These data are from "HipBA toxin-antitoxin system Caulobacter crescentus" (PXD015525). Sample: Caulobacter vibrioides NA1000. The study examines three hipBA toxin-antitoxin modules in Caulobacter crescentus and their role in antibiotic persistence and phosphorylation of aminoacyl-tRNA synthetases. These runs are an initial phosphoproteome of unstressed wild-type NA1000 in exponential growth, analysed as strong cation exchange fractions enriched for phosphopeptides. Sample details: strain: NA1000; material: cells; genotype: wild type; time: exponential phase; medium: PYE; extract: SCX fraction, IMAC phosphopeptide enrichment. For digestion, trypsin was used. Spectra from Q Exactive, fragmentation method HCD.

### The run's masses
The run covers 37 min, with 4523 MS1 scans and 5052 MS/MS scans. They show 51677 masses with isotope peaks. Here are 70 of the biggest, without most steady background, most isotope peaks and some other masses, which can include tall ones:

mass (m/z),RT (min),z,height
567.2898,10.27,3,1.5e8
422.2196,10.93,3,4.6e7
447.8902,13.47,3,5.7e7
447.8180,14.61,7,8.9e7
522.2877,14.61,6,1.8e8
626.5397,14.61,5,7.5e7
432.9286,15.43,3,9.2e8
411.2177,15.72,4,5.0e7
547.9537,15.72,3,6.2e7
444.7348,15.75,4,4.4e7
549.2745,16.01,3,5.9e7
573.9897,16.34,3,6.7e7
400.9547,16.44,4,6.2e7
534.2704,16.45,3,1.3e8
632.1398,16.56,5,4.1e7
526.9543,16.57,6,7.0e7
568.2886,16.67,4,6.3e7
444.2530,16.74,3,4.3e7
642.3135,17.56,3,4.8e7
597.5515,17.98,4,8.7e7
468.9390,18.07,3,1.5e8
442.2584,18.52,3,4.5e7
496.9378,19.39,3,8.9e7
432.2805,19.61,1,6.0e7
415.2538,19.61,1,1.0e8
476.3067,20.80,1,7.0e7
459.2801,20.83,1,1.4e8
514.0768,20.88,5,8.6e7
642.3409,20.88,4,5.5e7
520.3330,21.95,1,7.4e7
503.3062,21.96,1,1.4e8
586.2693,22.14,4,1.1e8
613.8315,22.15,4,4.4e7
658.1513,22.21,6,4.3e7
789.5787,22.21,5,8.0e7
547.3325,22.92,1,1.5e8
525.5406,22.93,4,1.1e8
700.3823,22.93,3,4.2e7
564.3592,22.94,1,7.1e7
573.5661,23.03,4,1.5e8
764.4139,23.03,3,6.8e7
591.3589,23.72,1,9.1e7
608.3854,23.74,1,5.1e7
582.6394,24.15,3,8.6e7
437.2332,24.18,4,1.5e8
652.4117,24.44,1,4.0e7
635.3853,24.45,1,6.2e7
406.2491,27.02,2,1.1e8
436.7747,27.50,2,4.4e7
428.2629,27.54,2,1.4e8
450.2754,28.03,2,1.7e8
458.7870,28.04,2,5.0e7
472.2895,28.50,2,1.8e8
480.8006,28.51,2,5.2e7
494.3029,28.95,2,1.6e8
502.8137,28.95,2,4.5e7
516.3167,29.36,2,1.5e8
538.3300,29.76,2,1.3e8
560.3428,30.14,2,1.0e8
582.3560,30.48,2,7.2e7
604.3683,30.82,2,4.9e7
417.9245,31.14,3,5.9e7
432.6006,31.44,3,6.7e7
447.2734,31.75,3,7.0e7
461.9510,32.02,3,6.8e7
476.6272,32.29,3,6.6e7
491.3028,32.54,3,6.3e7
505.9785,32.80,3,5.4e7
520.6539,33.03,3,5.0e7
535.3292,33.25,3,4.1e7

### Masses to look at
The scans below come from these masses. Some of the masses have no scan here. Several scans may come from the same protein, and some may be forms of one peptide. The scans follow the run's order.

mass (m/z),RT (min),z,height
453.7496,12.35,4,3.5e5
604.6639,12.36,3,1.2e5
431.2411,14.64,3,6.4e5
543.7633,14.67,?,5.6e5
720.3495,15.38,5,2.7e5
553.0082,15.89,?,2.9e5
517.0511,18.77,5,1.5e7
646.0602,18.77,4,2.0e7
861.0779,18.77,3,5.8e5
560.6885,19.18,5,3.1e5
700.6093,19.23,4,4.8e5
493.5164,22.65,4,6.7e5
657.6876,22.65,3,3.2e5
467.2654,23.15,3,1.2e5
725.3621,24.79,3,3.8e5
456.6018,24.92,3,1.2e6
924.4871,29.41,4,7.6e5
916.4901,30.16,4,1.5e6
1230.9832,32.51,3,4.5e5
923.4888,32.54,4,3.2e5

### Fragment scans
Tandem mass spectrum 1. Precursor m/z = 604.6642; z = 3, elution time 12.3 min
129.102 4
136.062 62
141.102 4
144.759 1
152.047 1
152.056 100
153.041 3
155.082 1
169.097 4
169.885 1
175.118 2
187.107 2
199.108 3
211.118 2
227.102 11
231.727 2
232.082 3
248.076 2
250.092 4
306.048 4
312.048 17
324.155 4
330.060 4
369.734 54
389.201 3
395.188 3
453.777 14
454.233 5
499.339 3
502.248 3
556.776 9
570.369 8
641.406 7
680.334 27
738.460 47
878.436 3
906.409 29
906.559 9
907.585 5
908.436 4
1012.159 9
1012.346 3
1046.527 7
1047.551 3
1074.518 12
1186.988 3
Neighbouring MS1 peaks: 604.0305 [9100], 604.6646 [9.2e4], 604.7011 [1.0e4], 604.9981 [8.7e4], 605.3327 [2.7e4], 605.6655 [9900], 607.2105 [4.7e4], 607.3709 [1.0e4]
What it could be:
#1 ARPEPEPEPAPAAKPVR (confidence 99%)
Annotated peaks: y1 +R at 175.118; y4 +KPV at 499.339; y5 +A at 570.369; y6 +A at 641.406; y7 +P at 738.460; y7^2 at 369.734; y9 +PA at 906.559; y9^2 at 453.777; b4 at 454.233; b6 +PE at 680.334; b7^2 +P at 389.201; b9^2 +EP at 502.248; b10 +A at 1074.518; b2-NH3 at 211.118; a10 at 1046.527; internal PEP at 324.155

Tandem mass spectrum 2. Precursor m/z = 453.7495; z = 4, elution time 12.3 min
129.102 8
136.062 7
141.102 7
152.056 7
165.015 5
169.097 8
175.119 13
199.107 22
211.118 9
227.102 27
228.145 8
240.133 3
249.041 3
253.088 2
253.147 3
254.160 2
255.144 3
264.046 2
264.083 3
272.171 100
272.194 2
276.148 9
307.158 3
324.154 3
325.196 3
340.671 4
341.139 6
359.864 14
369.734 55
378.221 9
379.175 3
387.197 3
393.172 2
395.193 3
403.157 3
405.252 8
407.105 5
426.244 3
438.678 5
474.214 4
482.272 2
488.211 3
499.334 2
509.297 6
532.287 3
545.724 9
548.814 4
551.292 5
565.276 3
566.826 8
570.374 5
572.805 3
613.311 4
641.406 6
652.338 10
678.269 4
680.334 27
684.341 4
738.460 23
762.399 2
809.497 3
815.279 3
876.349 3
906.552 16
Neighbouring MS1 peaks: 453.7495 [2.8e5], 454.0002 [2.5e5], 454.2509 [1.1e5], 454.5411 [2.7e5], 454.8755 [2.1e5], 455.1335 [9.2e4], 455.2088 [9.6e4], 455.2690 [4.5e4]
The same neutral mass as scan 1, at another charge and at about the same time. Recurring here: scan 1's b6, y1, y4, y5, y6, y7, y7^2 and y9.
What it could be:
#1 ARPEPEPEPAPAAKPVR (confidence 80%)
#2 ARPEPEPEPAPAAKVPR (confidence 20%)
The order of two neighbouring residues is in doubt.
Annotated peaks (best match): y1 +R at 175.119; y4 +KPV at 499.334; y5 +A at 570.374; y6 +A at 641.406; y7 +P at 738.460; y7^2 at 369.734; y8 +A at 809.497; y8^2 at 405.252; y9 +P at 906.552; y11^2 +PE at 566.826; y11^3 at 378.221; b2 +AR at 228.145; b3 +P at 325.196; b5 +EP at 551.292; b5^2 at 276.148; b6 +E at 680.334; b6^2 at 340.671; y10-H2O^2 at 509.297; b2-NH3 at 211.118; a6 at 652.338; internal PA-CO at 141.102; internal PA at 169.097; internal PE-CO at 199.107; internal PE at 227.102; internal APA at 240.133; internal RP at 254.160; internal PEP at 324.154; internal PEPA at 395.193

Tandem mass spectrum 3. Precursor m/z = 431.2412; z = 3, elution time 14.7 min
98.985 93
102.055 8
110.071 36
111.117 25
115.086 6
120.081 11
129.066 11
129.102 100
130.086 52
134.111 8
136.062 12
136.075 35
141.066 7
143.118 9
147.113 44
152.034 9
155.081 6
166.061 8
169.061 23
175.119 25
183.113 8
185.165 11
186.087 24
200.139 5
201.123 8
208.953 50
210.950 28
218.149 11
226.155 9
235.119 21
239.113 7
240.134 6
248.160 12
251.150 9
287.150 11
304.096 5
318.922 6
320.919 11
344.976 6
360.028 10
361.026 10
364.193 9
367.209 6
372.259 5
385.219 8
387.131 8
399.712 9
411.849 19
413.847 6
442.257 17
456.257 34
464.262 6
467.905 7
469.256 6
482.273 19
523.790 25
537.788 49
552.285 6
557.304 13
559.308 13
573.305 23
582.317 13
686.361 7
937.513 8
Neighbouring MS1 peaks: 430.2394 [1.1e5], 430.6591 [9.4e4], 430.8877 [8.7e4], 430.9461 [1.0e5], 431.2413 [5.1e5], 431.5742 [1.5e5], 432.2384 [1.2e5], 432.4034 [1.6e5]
What it could be:
#1 RADRVEALYAK (confidence 99%)
Annotated peaks: y1 +K at 147.113; y2 +A at 218.149; b6^2 at 364.193; b7^2 +A at 399.712; b8^2 +L at 456.257; b9^2 +Y at 537.788; b10^2 +A at 573.305; y1-H2O at 129.102; y1-NH3 at 130.086; y2-H2O at 200.139; y2-NH3 at 201.123; y9-H2O^2 at 523.790; y10-H2O^2 at 559.308; internal RVE-H2O at 367.209; internal RVE at 385.219; immonium E at 102.055; immonium Y at 136.075

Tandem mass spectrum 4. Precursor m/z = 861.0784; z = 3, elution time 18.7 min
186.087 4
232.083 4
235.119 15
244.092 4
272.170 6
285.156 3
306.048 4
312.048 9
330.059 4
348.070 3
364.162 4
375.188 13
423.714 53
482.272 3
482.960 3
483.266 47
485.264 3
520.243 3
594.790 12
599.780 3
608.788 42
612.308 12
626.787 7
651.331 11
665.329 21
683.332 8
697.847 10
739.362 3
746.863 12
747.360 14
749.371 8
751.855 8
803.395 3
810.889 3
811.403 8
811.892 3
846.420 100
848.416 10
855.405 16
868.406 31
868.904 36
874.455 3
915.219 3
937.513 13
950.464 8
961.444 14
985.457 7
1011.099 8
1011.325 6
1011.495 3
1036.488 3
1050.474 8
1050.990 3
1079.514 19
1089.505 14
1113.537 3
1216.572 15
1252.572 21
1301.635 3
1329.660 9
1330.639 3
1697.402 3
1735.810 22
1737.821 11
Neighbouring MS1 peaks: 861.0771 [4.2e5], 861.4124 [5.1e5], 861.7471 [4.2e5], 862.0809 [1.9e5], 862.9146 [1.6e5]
What it could be:
#1 SSSFNTGRIEHIYQDPHEPNPR (confidence 99%)
Annotated peaks: y2 +PR at 272.170; y4 +PN at 483.266; y5 +E at 612.308; y6 +H at 749.371; y6^2 at 375.188; y7 +P at 846.420; y7^2 at 423.714; y8 +D at 961.444; y9 +Q at 1089.505; y10 +Y at 1252.572; y10^2 at 626.787; y11^2 +I at 683.332; y12^2 +H at 751.855; b9 at 950.464; b10 +E at 1079.514; b11 +H at 1216.572; b11^2 at 608.788; b12 +I at 1329.660; b12^2 at 665.329; b13^2 +Y at 746.863; b14^2 +Q at 810.889; b15 +D at 1735.810; b15^2 at 868.406; b17^2 +PH at 985.457; b3-H2O at 244.092; b11-H2O^2 at 599.780; precursor-NH3^3 at 855.405; internal PH at 235.119; internal PHE at 364.162; internal IYQD at 520.243; b13^2+i at 747.360; b15^2+i at 868.904

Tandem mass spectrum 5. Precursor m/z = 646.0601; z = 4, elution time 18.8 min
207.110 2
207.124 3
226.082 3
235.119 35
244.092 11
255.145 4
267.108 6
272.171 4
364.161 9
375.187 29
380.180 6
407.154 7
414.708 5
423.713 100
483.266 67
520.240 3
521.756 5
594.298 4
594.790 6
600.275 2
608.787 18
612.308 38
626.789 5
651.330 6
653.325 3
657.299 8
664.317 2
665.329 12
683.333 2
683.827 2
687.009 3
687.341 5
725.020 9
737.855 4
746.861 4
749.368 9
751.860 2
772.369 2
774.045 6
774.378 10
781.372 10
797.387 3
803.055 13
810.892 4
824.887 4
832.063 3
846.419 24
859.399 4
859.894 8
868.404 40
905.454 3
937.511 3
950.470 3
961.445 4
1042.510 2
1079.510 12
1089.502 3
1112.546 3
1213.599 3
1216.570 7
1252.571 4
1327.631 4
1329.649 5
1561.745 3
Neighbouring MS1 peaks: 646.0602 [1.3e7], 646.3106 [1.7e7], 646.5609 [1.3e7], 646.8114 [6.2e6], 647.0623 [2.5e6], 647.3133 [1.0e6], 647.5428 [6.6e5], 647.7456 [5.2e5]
The same neutral mass as scan 4, in a different charge state and at about the same time. Shared peaks include that scan's y7, y7^2, y8, y9, y10, y10^2, y11^2 and y12^2.
What it could be:
#1 SSSFNTGRIEHIYQDPHEPNPR (confidence 99%)
Annotated peaks: y2 +PR at 272.171; y4 +PN at 483.266; y5 +E at 612.308; y6 +H at 749.368; y6^2 at 375.187; y7 +P at 846.419; y7^2 at 423.713; y8 +D at 961.445; y9 +Q at 1089.502; y10 +Y at 1252.571; y10^2 at 626.789; y11^2 +I at 683.333; y12^2 +H at 751.860; y16^3 at 653.325; y17^3 +T at 687.009; y18^3 +N at 725.020; y19^3 +F at 774.045; y21^3 +SS at 832.063; b9 at 950.470; b10 +E at 1079.510; b11 +H at 1216.570; b11^2 at 608.787; b12 +I at 1329.649; b12^2 at 665.329; b13^2 +Y at 746.861; b14^2 +Q at 810.892; b15^2 +D at 868.404; y2-NH3 at 255.145; y5-H2O at 594.298; y7-H2O^2 at 414.708; b3-H2O at 244.092; b11-NH3^2 at 600.275; b13-H2O^2 at 737.855; b15-H2O^2 at 859.399; b15-NH3^2 at 859.894; internal PH-CO at 207.124; internal PH at 235.119; internal EH at 267.108; internal PHE at 364.161; internal YQD at 407.154; internal IYQD at 520.240; y17^3+i at 687.341; y19^3+i at 774.378

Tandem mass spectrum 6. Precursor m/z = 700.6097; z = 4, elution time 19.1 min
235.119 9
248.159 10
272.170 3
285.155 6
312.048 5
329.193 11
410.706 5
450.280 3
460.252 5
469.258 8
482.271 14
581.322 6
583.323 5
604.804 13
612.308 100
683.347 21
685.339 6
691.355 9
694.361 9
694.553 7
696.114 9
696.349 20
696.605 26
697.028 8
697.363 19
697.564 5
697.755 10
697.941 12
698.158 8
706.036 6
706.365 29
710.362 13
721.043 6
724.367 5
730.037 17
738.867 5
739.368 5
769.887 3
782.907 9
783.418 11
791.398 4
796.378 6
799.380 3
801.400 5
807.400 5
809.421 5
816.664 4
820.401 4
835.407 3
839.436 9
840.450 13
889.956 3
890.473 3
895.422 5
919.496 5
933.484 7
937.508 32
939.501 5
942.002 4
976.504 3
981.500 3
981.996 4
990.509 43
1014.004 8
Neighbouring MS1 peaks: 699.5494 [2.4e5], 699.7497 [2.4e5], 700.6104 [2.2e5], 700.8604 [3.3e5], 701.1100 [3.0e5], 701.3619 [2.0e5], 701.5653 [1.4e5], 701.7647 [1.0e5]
What it could be:
#1 GPEVSVDRRPDGSIVITSNHAPGEGPR (confidence 90%)
Annotated peaks: y2 +PR at 272.170; y3 +G at 329.193; y6 +PGE at 612.308; y7 +A at 683.347; y8 +H at 820.401; y8^2 at 410.706; y20^3 at 706.036; b11^2 at 604.804; b15^2 at 782.907; b16^2 +I at 839.436; b17^2 +T at 889.956; b18^2 +S at 933.484; b19^2 +N at 990.509; b20^3 +H at 706.365; b21^3 +A at 730.037; b14-H2O^2 at 724.367; b19-H2O^2 at 981.500; b19-NH3^2 at 981.996; precursor-H2O^4 at 696.114; precursor-NH3^4 at 696.349; precursor-NH3^4+i at 696.605

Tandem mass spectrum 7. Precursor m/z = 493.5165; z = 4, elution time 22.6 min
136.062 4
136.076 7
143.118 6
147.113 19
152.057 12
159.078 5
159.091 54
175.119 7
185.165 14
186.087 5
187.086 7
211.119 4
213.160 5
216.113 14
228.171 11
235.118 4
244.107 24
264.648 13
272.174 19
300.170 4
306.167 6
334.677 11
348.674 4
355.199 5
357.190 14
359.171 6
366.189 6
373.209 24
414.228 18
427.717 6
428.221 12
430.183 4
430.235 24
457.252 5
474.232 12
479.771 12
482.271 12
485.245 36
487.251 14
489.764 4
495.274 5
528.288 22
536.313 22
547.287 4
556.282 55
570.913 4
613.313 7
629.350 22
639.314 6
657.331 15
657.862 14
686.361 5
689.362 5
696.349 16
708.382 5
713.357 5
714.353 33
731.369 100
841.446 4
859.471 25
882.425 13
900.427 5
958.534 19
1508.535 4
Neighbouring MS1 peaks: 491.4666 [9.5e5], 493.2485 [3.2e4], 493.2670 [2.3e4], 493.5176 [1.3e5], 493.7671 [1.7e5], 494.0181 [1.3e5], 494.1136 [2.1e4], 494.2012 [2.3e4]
What it could be:
#1 AREAGATGWIVKPFNPEK (confidence 99%)
Annotated peaks: y1 +K at 147.113; y3 +PE at 373.209; y4 +N at 487.251; y6 +PF at 731.369; y6^2 at 366.189; y7 +K at 859.471; y7^2 at 430.235; y8 +V at 958.534; y8^2 at 479.771; y9^2 +I at 536.313; y10^2 +W at 629.350; y11^2 +G at 657.862; y12^2 +T at 708.382; b3 +ARE at 357.190; b4 +A at 428.221; b5 +G at 485.245; b6 +A at 556.282; b7 +T at 657.331; b8 +G at 714.353; b9 +W at 900.427; b12^3 +IVK at 414.228; y3-H2O at 355.199; y6-H2O at 713.357; y7-H2O at 841.446; b2-NH3 at 211.119; b7-H2O at 639.314; b8-H2O at 696.349; b8-H2O^2 at 348.674; b9-H2O at 882.425; a5 at 457.252; a6 at 528.288; a8 at 686.361; internal TG at 159.078; internal IV-CO at 185.165; internal IV at 213.160; internal GW-CO at 216.113; internal VK at 228.171; internal GW at 244.107; internal WI-CO at 272.174; internal WI at 300.170; internal PFN at 359.171; immonium W at 159.091

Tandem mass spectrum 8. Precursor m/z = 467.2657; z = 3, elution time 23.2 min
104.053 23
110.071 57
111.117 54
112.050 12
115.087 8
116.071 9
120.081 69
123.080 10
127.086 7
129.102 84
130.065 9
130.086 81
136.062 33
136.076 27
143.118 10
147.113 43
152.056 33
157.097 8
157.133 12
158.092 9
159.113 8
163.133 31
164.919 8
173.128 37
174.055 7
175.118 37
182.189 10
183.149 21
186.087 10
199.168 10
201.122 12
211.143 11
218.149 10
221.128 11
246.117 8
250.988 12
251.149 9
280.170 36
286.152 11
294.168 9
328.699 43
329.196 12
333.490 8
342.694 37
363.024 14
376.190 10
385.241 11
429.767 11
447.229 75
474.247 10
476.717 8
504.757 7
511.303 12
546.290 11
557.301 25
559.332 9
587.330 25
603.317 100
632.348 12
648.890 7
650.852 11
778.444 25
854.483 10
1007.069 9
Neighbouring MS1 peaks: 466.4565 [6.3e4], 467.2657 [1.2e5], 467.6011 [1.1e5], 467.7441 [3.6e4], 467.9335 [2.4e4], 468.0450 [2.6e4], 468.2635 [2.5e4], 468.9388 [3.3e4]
What it could be:
#1 VW[+31.9898]RLPLGVANSR (confidence 80%)
Annotated peaks: y1 +R at 175.118; y3 +NS at 376.190; y4 +A at 447.229; y5 +V at 546.290; y6 +G at 603.317; y11^2 at 650.852; b3 +VW[+31.9898]R at 474.247; b4 +L at 587.330; b4^2 at 294.168; b5^2 +P at 342.694; b7 +LG at 854.483; y1-NH3 at 158.092; a4 at 559.332

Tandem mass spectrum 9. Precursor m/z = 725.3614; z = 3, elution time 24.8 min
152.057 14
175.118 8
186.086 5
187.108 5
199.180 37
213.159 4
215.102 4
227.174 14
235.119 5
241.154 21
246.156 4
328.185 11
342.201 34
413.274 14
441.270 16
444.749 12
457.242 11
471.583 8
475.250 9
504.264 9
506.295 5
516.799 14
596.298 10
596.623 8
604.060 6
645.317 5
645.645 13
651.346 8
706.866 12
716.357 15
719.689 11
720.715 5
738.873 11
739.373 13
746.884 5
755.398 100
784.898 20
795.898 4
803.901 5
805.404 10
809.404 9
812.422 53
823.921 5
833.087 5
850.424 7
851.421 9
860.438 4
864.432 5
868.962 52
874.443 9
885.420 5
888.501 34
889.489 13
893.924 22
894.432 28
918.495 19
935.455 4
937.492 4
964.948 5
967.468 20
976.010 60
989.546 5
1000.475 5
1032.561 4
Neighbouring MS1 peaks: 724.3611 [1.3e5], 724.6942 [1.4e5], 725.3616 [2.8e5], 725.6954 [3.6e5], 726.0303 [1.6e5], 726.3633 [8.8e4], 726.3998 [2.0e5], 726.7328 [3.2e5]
What it could be:
#1 [+27.9949]-VLFSMHEQGQTPERPYVK (confidence 80%)
Annotated peaks: y4 at 506.295; y7 +PER at 888.501; y7^2 at 444.749; y8 +T at 989.546; y12^2 at 716.357; y13^2 +H at 784.898; y14^2 +M at 850.424; y15^2 +S at 893.924; y16^2 +F at 967.468; b2 +[+27.9949]-VL at 241.154; b4 +FS at 475.250; b8 at 1000.475; b16^2 at 964.948; y15-NH3^2 at 885.420; b4-H2O at 457.242; a2 at 213.159; precursor-NH3^3 at 719.689; y15^2+i at 894.432

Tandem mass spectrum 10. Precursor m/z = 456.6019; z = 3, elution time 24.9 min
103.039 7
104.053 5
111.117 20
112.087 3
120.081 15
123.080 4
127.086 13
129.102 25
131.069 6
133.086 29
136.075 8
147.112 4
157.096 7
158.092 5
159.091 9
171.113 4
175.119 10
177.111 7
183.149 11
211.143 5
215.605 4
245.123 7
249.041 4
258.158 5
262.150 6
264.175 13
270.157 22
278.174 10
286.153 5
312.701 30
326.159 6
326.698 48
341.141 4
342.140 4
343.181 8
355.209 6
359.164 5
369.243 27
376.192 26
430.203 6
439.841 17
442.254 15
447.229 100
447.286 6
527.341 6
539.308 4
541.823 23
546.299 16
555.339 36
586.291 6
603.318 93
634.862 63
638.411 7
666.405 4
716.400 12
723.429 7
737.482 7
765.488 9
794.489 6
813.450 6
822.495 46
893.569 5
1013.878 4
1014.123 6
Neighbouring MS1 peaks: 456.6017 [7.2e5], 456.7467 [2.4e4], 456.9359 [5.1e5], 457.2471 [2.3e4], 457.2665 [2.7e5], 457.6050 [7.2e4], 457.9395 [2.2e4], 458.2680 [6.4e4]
What it could be:
#1 VWRLPLGVANSR (confidence 99%)
Annotated peaks: y1 +R at 175.119; y2 +S at 262.150; y3 +N at 376.192; y4 +A at 447.229; y5 +V at 546.299; y6 +G at 603.318; y7 +L at 716.400; y8 +P at 813.450; y10^2 +RL at 541.823; y11^2 +W at 634.862; b2 +VW at 286.153; b3 +R at 442.254; b4 +L at 555.339; b4^2 at 278.174; b5^2 +P at 326.698; b7 +LG at 822.495; y1-NH3 at 158.092; y2-NH3 at 245.123; y3-NH3 at 359.164; y4-NH3 at 430.203; y4-NH3^2 at 215.605; y6-NH3 at 586.291; a2 at 258.158; a4 at 527.341; internal GV-CO at 129.102; internal GV at 157.096; internal LG at 171.113; internal LP-CO at 183.149; internal LP at 211.143; immonium R-NH3 at 112.087; immonium W at 159.091

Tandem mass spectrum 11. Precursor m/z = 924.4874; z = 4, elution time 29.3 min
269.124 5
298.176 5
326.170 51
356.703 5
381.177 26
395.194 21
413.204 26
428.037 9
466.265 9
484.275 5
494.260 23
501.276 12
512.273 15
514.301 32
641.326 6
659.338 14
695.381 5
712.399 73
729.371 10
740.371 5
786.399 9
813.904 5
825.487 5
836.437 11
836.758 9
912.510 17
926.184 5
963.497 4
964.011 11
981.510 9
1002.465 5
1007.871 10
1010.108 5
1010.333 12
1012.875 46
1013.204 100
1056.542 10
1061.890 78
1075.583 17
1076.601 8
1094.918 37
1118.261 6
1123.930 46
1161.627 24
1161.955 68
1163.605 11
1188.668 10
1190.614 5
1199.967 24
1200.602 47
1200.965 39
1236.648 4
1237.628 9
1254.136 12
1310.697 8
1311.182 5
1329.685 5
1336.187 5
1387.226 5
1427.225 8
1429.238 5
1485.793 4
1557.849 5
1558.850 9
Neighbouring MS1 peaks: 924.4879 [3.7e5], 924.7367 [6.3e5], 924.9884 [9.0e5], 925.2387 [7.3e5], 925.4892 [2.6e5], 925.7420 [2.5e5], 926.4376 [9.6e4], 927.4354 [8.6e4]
What it could be:
#1 PDLSVFPITQRW[+31.9898]PAERPDQIQLYSLPTPNGVK (confidence 35%)
Annotated peaks: y5 at 514.301; y7 +PT at 712.399; y7^2 at 356.703; y8 +L at 825.487; y9 +S at 912.510; y10 +Y at 1075.583; y11 +L at 1188.668; y14 +QIQ at 1557.849; y26^3 at 1012.875; y27^3 +F at 1061.890; y28^3 +V at 1094.918; y29^3 +S at 1123.930; y30^3 +L at 1161.627; y31^3 +D at 1199.967; b3 +PDL at 326.170; b4 +S at 413.204; b5 +V at 512.273; b6 +F at 659.338; b16^2 at 963.497; b21^2 at 1254.136; b21^3 at 836.437; b22^2 +L at 1310.697; y7-NH3 at 695.381; b4-H2O at 395.194; b5-H2O at 494.260; b6-H2O at 641.326; b24-NH3^2 at 1427.225; a3 at 298.176; a5 at 484.275; internal PNG at 269.124; y26^3+i at 1013.204; y30^3+i at 1161.955

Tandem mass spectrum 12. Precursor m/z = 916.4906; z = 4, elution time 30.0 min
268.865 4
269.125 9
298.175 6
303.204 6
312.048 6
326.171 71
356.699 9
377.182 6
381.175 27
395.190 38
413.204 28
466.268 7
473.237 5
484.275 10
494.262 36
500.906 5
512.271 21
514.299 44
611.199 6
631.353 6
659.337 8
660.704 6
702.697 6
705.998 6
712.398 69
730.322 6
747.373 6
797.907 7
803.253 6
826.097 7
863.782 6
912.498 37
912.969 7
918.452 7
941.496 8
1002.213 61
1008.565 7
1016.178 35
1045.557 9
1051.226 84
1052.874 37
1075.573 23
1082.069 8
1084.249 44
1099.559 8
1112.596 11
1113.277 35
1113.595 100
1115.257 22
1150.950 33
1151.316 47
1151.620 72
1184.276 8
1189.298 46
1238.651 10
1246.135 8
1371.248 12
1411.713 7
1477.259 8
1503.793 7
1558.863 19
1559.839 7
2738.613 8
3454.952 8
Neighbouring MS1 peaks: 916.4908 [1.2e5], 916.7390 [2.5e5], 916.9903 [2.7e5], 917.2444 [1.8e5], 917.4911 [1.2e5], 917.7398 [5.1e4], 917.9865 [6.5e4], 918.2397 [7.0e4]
What it could be:
#1 PDLSVFPITQRWPAERPDQIQLYSLPTPNGVK (confidence 90%)
Annotated peaks: y3 +GVK at 303.204; y5 +PN at 514.299; y7 +PT at 712.398; y7^2 at 356.699; y9 +SL at 912.498; y10 +Y at 1075.573; y26^3 at 1002.213; y27^3 +F at 1051.226; y28^3 +V at 1084.249; y29^3 +S at 1113.277; y30^3 +L at 1150.950; y31^3 +D at 1189.298; b3 +PDL at 326.171; b4 +S at 413.204; b5 +V at 512.271; b6 +F at 659.337; b18^3 at 702.697; b4-H2O at 395.190; b5-H2O at 494.262; a3 at 298.175; a5 at 484.275; internal PNG at 269.125

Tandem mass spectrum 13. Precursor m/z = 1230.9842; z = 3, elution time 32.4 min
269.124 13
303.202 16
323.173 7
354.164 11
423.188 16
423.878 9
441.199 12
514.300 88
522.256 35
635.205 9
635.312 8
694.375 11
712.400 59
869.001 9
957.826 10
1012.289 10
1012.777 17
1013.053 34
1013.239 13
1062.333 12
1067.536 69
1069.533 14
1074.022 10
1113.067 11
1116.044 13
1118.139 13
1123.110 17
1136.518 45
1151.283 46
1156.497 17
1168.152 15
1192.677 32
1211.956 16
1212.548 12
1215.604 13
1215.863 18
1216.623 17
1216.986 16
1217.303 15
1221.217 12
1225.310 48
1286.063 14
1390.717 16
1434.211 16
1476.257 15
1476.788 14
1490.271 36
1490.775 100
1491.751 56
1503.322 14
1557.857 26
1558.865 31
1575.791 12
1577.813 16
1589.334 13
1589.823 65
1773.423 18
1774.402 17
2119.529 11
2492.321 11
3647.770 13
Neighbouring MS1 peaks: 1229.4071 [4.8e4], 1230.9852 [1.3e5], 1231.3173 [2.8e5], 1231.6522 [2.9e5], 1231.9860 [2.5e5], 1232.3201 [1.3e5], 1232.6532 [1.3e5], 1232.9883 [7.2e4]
What it could be:
#1 [+27.9949]-PDLSVFPITQRWPAERPDQIQLYSLPTPNGVK (confidence 25%)
Annotated peaks: y3 +GVK at 303.202; y5 +PN at 514.300; y7 +PT at 712.400; y14 at 1557.857; b3 +[+27.9949]-PDL at 354.164; b4 +S at 441.199; b18^2 at 1067.536; b25^2 at 1490.271; b27^2 +PT at 1589.334; y7-H2O at 694.375; b4-H2O at 423.188; b5-H2O at 522.256; precursor-NH3^3 at 1225.310; internal PNG at 269.124; b25^2+i at 1490.775; y14+i at 1558.865

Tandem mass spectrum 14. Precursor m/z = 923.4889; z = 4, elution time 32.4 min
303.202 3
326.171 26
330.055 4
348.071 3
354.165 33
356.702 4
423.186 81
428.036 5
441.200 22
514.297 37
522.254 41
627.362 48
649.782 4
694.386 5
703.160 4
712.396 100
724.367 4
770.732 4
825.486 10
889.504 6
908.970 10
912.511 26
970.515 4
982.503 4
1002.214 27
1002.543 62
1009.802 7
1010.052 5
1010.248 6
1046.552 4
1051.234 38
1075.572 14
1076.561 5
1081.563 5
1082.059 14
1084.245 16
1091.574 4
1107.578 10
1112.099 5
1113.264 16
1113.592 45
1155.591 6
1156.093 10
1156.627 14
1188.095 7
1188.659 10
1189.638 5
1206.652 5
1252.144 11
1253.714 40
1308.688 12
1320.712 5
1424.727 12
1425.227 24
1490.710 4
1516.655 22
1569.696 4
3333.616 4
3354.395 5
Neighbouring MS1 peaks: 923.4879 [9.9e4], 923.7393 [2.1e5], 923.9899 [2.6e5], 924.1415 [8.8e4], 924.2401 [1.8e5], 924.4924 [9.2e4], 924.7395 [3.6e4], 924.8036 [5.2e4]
What it could be:
#1 [+27.9949]-PDLSVFPITQRWPAERPDQIQLYSLPTPNGVK (confidence 35%)
Annotated peaks: y3 +GVK at 303.202; y5 +PN at 514.297; y7 +PT at 712.396; y7^2 at 356.702; y8 +L at 825.486; y9 +S at 912.511; y10 +Y at 1075.572; y11 +L at 1188.659; y20^2 at 1112.099; y26^3 at 1002.214; y27^3 +F at 1051.234; y28^3 +V at 1084.245; y29^3 +S at 1113.264; b3 +[+27.9949]-PDL at 354.165; b4 +S at 441.200; b20^2 at 1188.095; b21^2 +Q at 1252.144; b22^2 +L at 1308.688; y7-H2O at 694.386; b4-H2O at 423.186; b5-H2O at 522.254; b24-H2O^2 at 1424.727; b24-NH3^2 at 1425.227; a3 at 326.171; y26^3+i at 1002.543; y29^3+i at 1113.592

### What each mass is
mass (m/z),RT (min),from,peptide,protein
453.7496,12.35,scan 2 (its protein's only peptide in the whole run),ARPEPEPEPAPAAKPVR (uncertain),"ftsK, if the peptide is right (rests on one peptide)"
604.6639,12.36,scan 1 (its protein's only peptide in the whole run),ARPEPEPEPAPAAKPVR,ftsK (rests on one peptide)
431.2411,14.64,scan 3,RADRVEALYAK,Feruloyl-CoA synthetase (A0A0H3CBL8)
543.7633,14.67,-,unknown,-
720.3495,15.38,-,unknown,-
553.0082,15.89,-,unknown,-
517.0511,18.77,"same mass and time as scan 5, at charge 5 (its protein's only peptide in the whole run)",SSSFNTGRIEHIYQDPHEPNPR,gmd (rests on one peptide)
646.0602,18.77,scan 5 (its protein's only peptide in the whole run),SSSFNTGRIEHIYQDPHEPNPR,gmd (rests on one peptide)
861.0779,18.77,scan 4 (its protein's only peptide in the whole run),SSSFNTGRIEHIYQDPHEPNPR,gmd (rests on one peptide)
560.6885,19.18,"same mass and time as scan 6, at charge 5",GPEVSVDRRPDGSIVITSNHAPGEGPR,Feruloyl-CoA synthetase (A0A0H3CBL8)
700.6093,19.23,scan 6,GPEVSVDRRPDGSIVITSNHAPGEGPR,Feruloyl-CoA synthetase (A0A0H3CBL8)
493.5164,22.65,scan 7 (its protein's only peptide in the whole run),AREAGATGWIVKPFNPEK,cheYI (rests on one peptide)
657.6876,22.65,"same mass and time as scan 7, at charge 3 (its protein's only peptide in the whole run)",AREAGATGWIVKPFNPEK,cheYI (rests on one peptide)
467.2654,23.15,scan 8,VW[+31.9898]RLPLGVANSR (uncertain),"gyrA, if the peptide is right"
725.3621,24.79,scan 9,[+27.9949]-VLFSMHEQGQTPERPYVK (uncertain),"gyrA, if the peptide is right"
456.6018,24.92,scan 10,VWRLPLGVANSR,gyrA
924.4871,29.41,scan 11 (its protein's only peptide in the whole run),PDLSVFPITQRW[+31.9898]PAERPDQIQLYSLPTPNGVK (only a guess),"Glutathione S-transferase (A0A0H3C976), if the peptide is right (rests on one peptide)"
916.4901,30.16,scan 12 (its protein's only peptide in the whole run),PDLSVFPITQRWPAERPDQIQLYSLPTPNGVK,Glutathione S-transferase (A0A0H3C976) (rests on one peptide)
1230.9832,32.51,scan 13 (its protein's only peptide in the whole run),[+27.9949]-PDLSVFPITQRWPAERPDQIQLYSLPTPNGVK (only a guess),"Glutathione S-transferase (A0A0H3C976), if the peptide is right (rests on one peptide)"
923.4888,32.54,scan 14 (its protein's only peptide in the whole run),[+27.9949]-PDLSVFPITQRWPAERPDQIQLYSLPTPNGVK (only a guess),"Glutathione S-transferase (A0A0H3C976), if the peptide is right (rests on one peptide)"

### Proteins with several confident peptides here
- Scans 3 and 6: 2 peptides of Feruloyl-CoA synthetase (CCNA_03446, A0A0H3CBL8). These scans cover residues 25-51 and 602-612 of its 621 residues.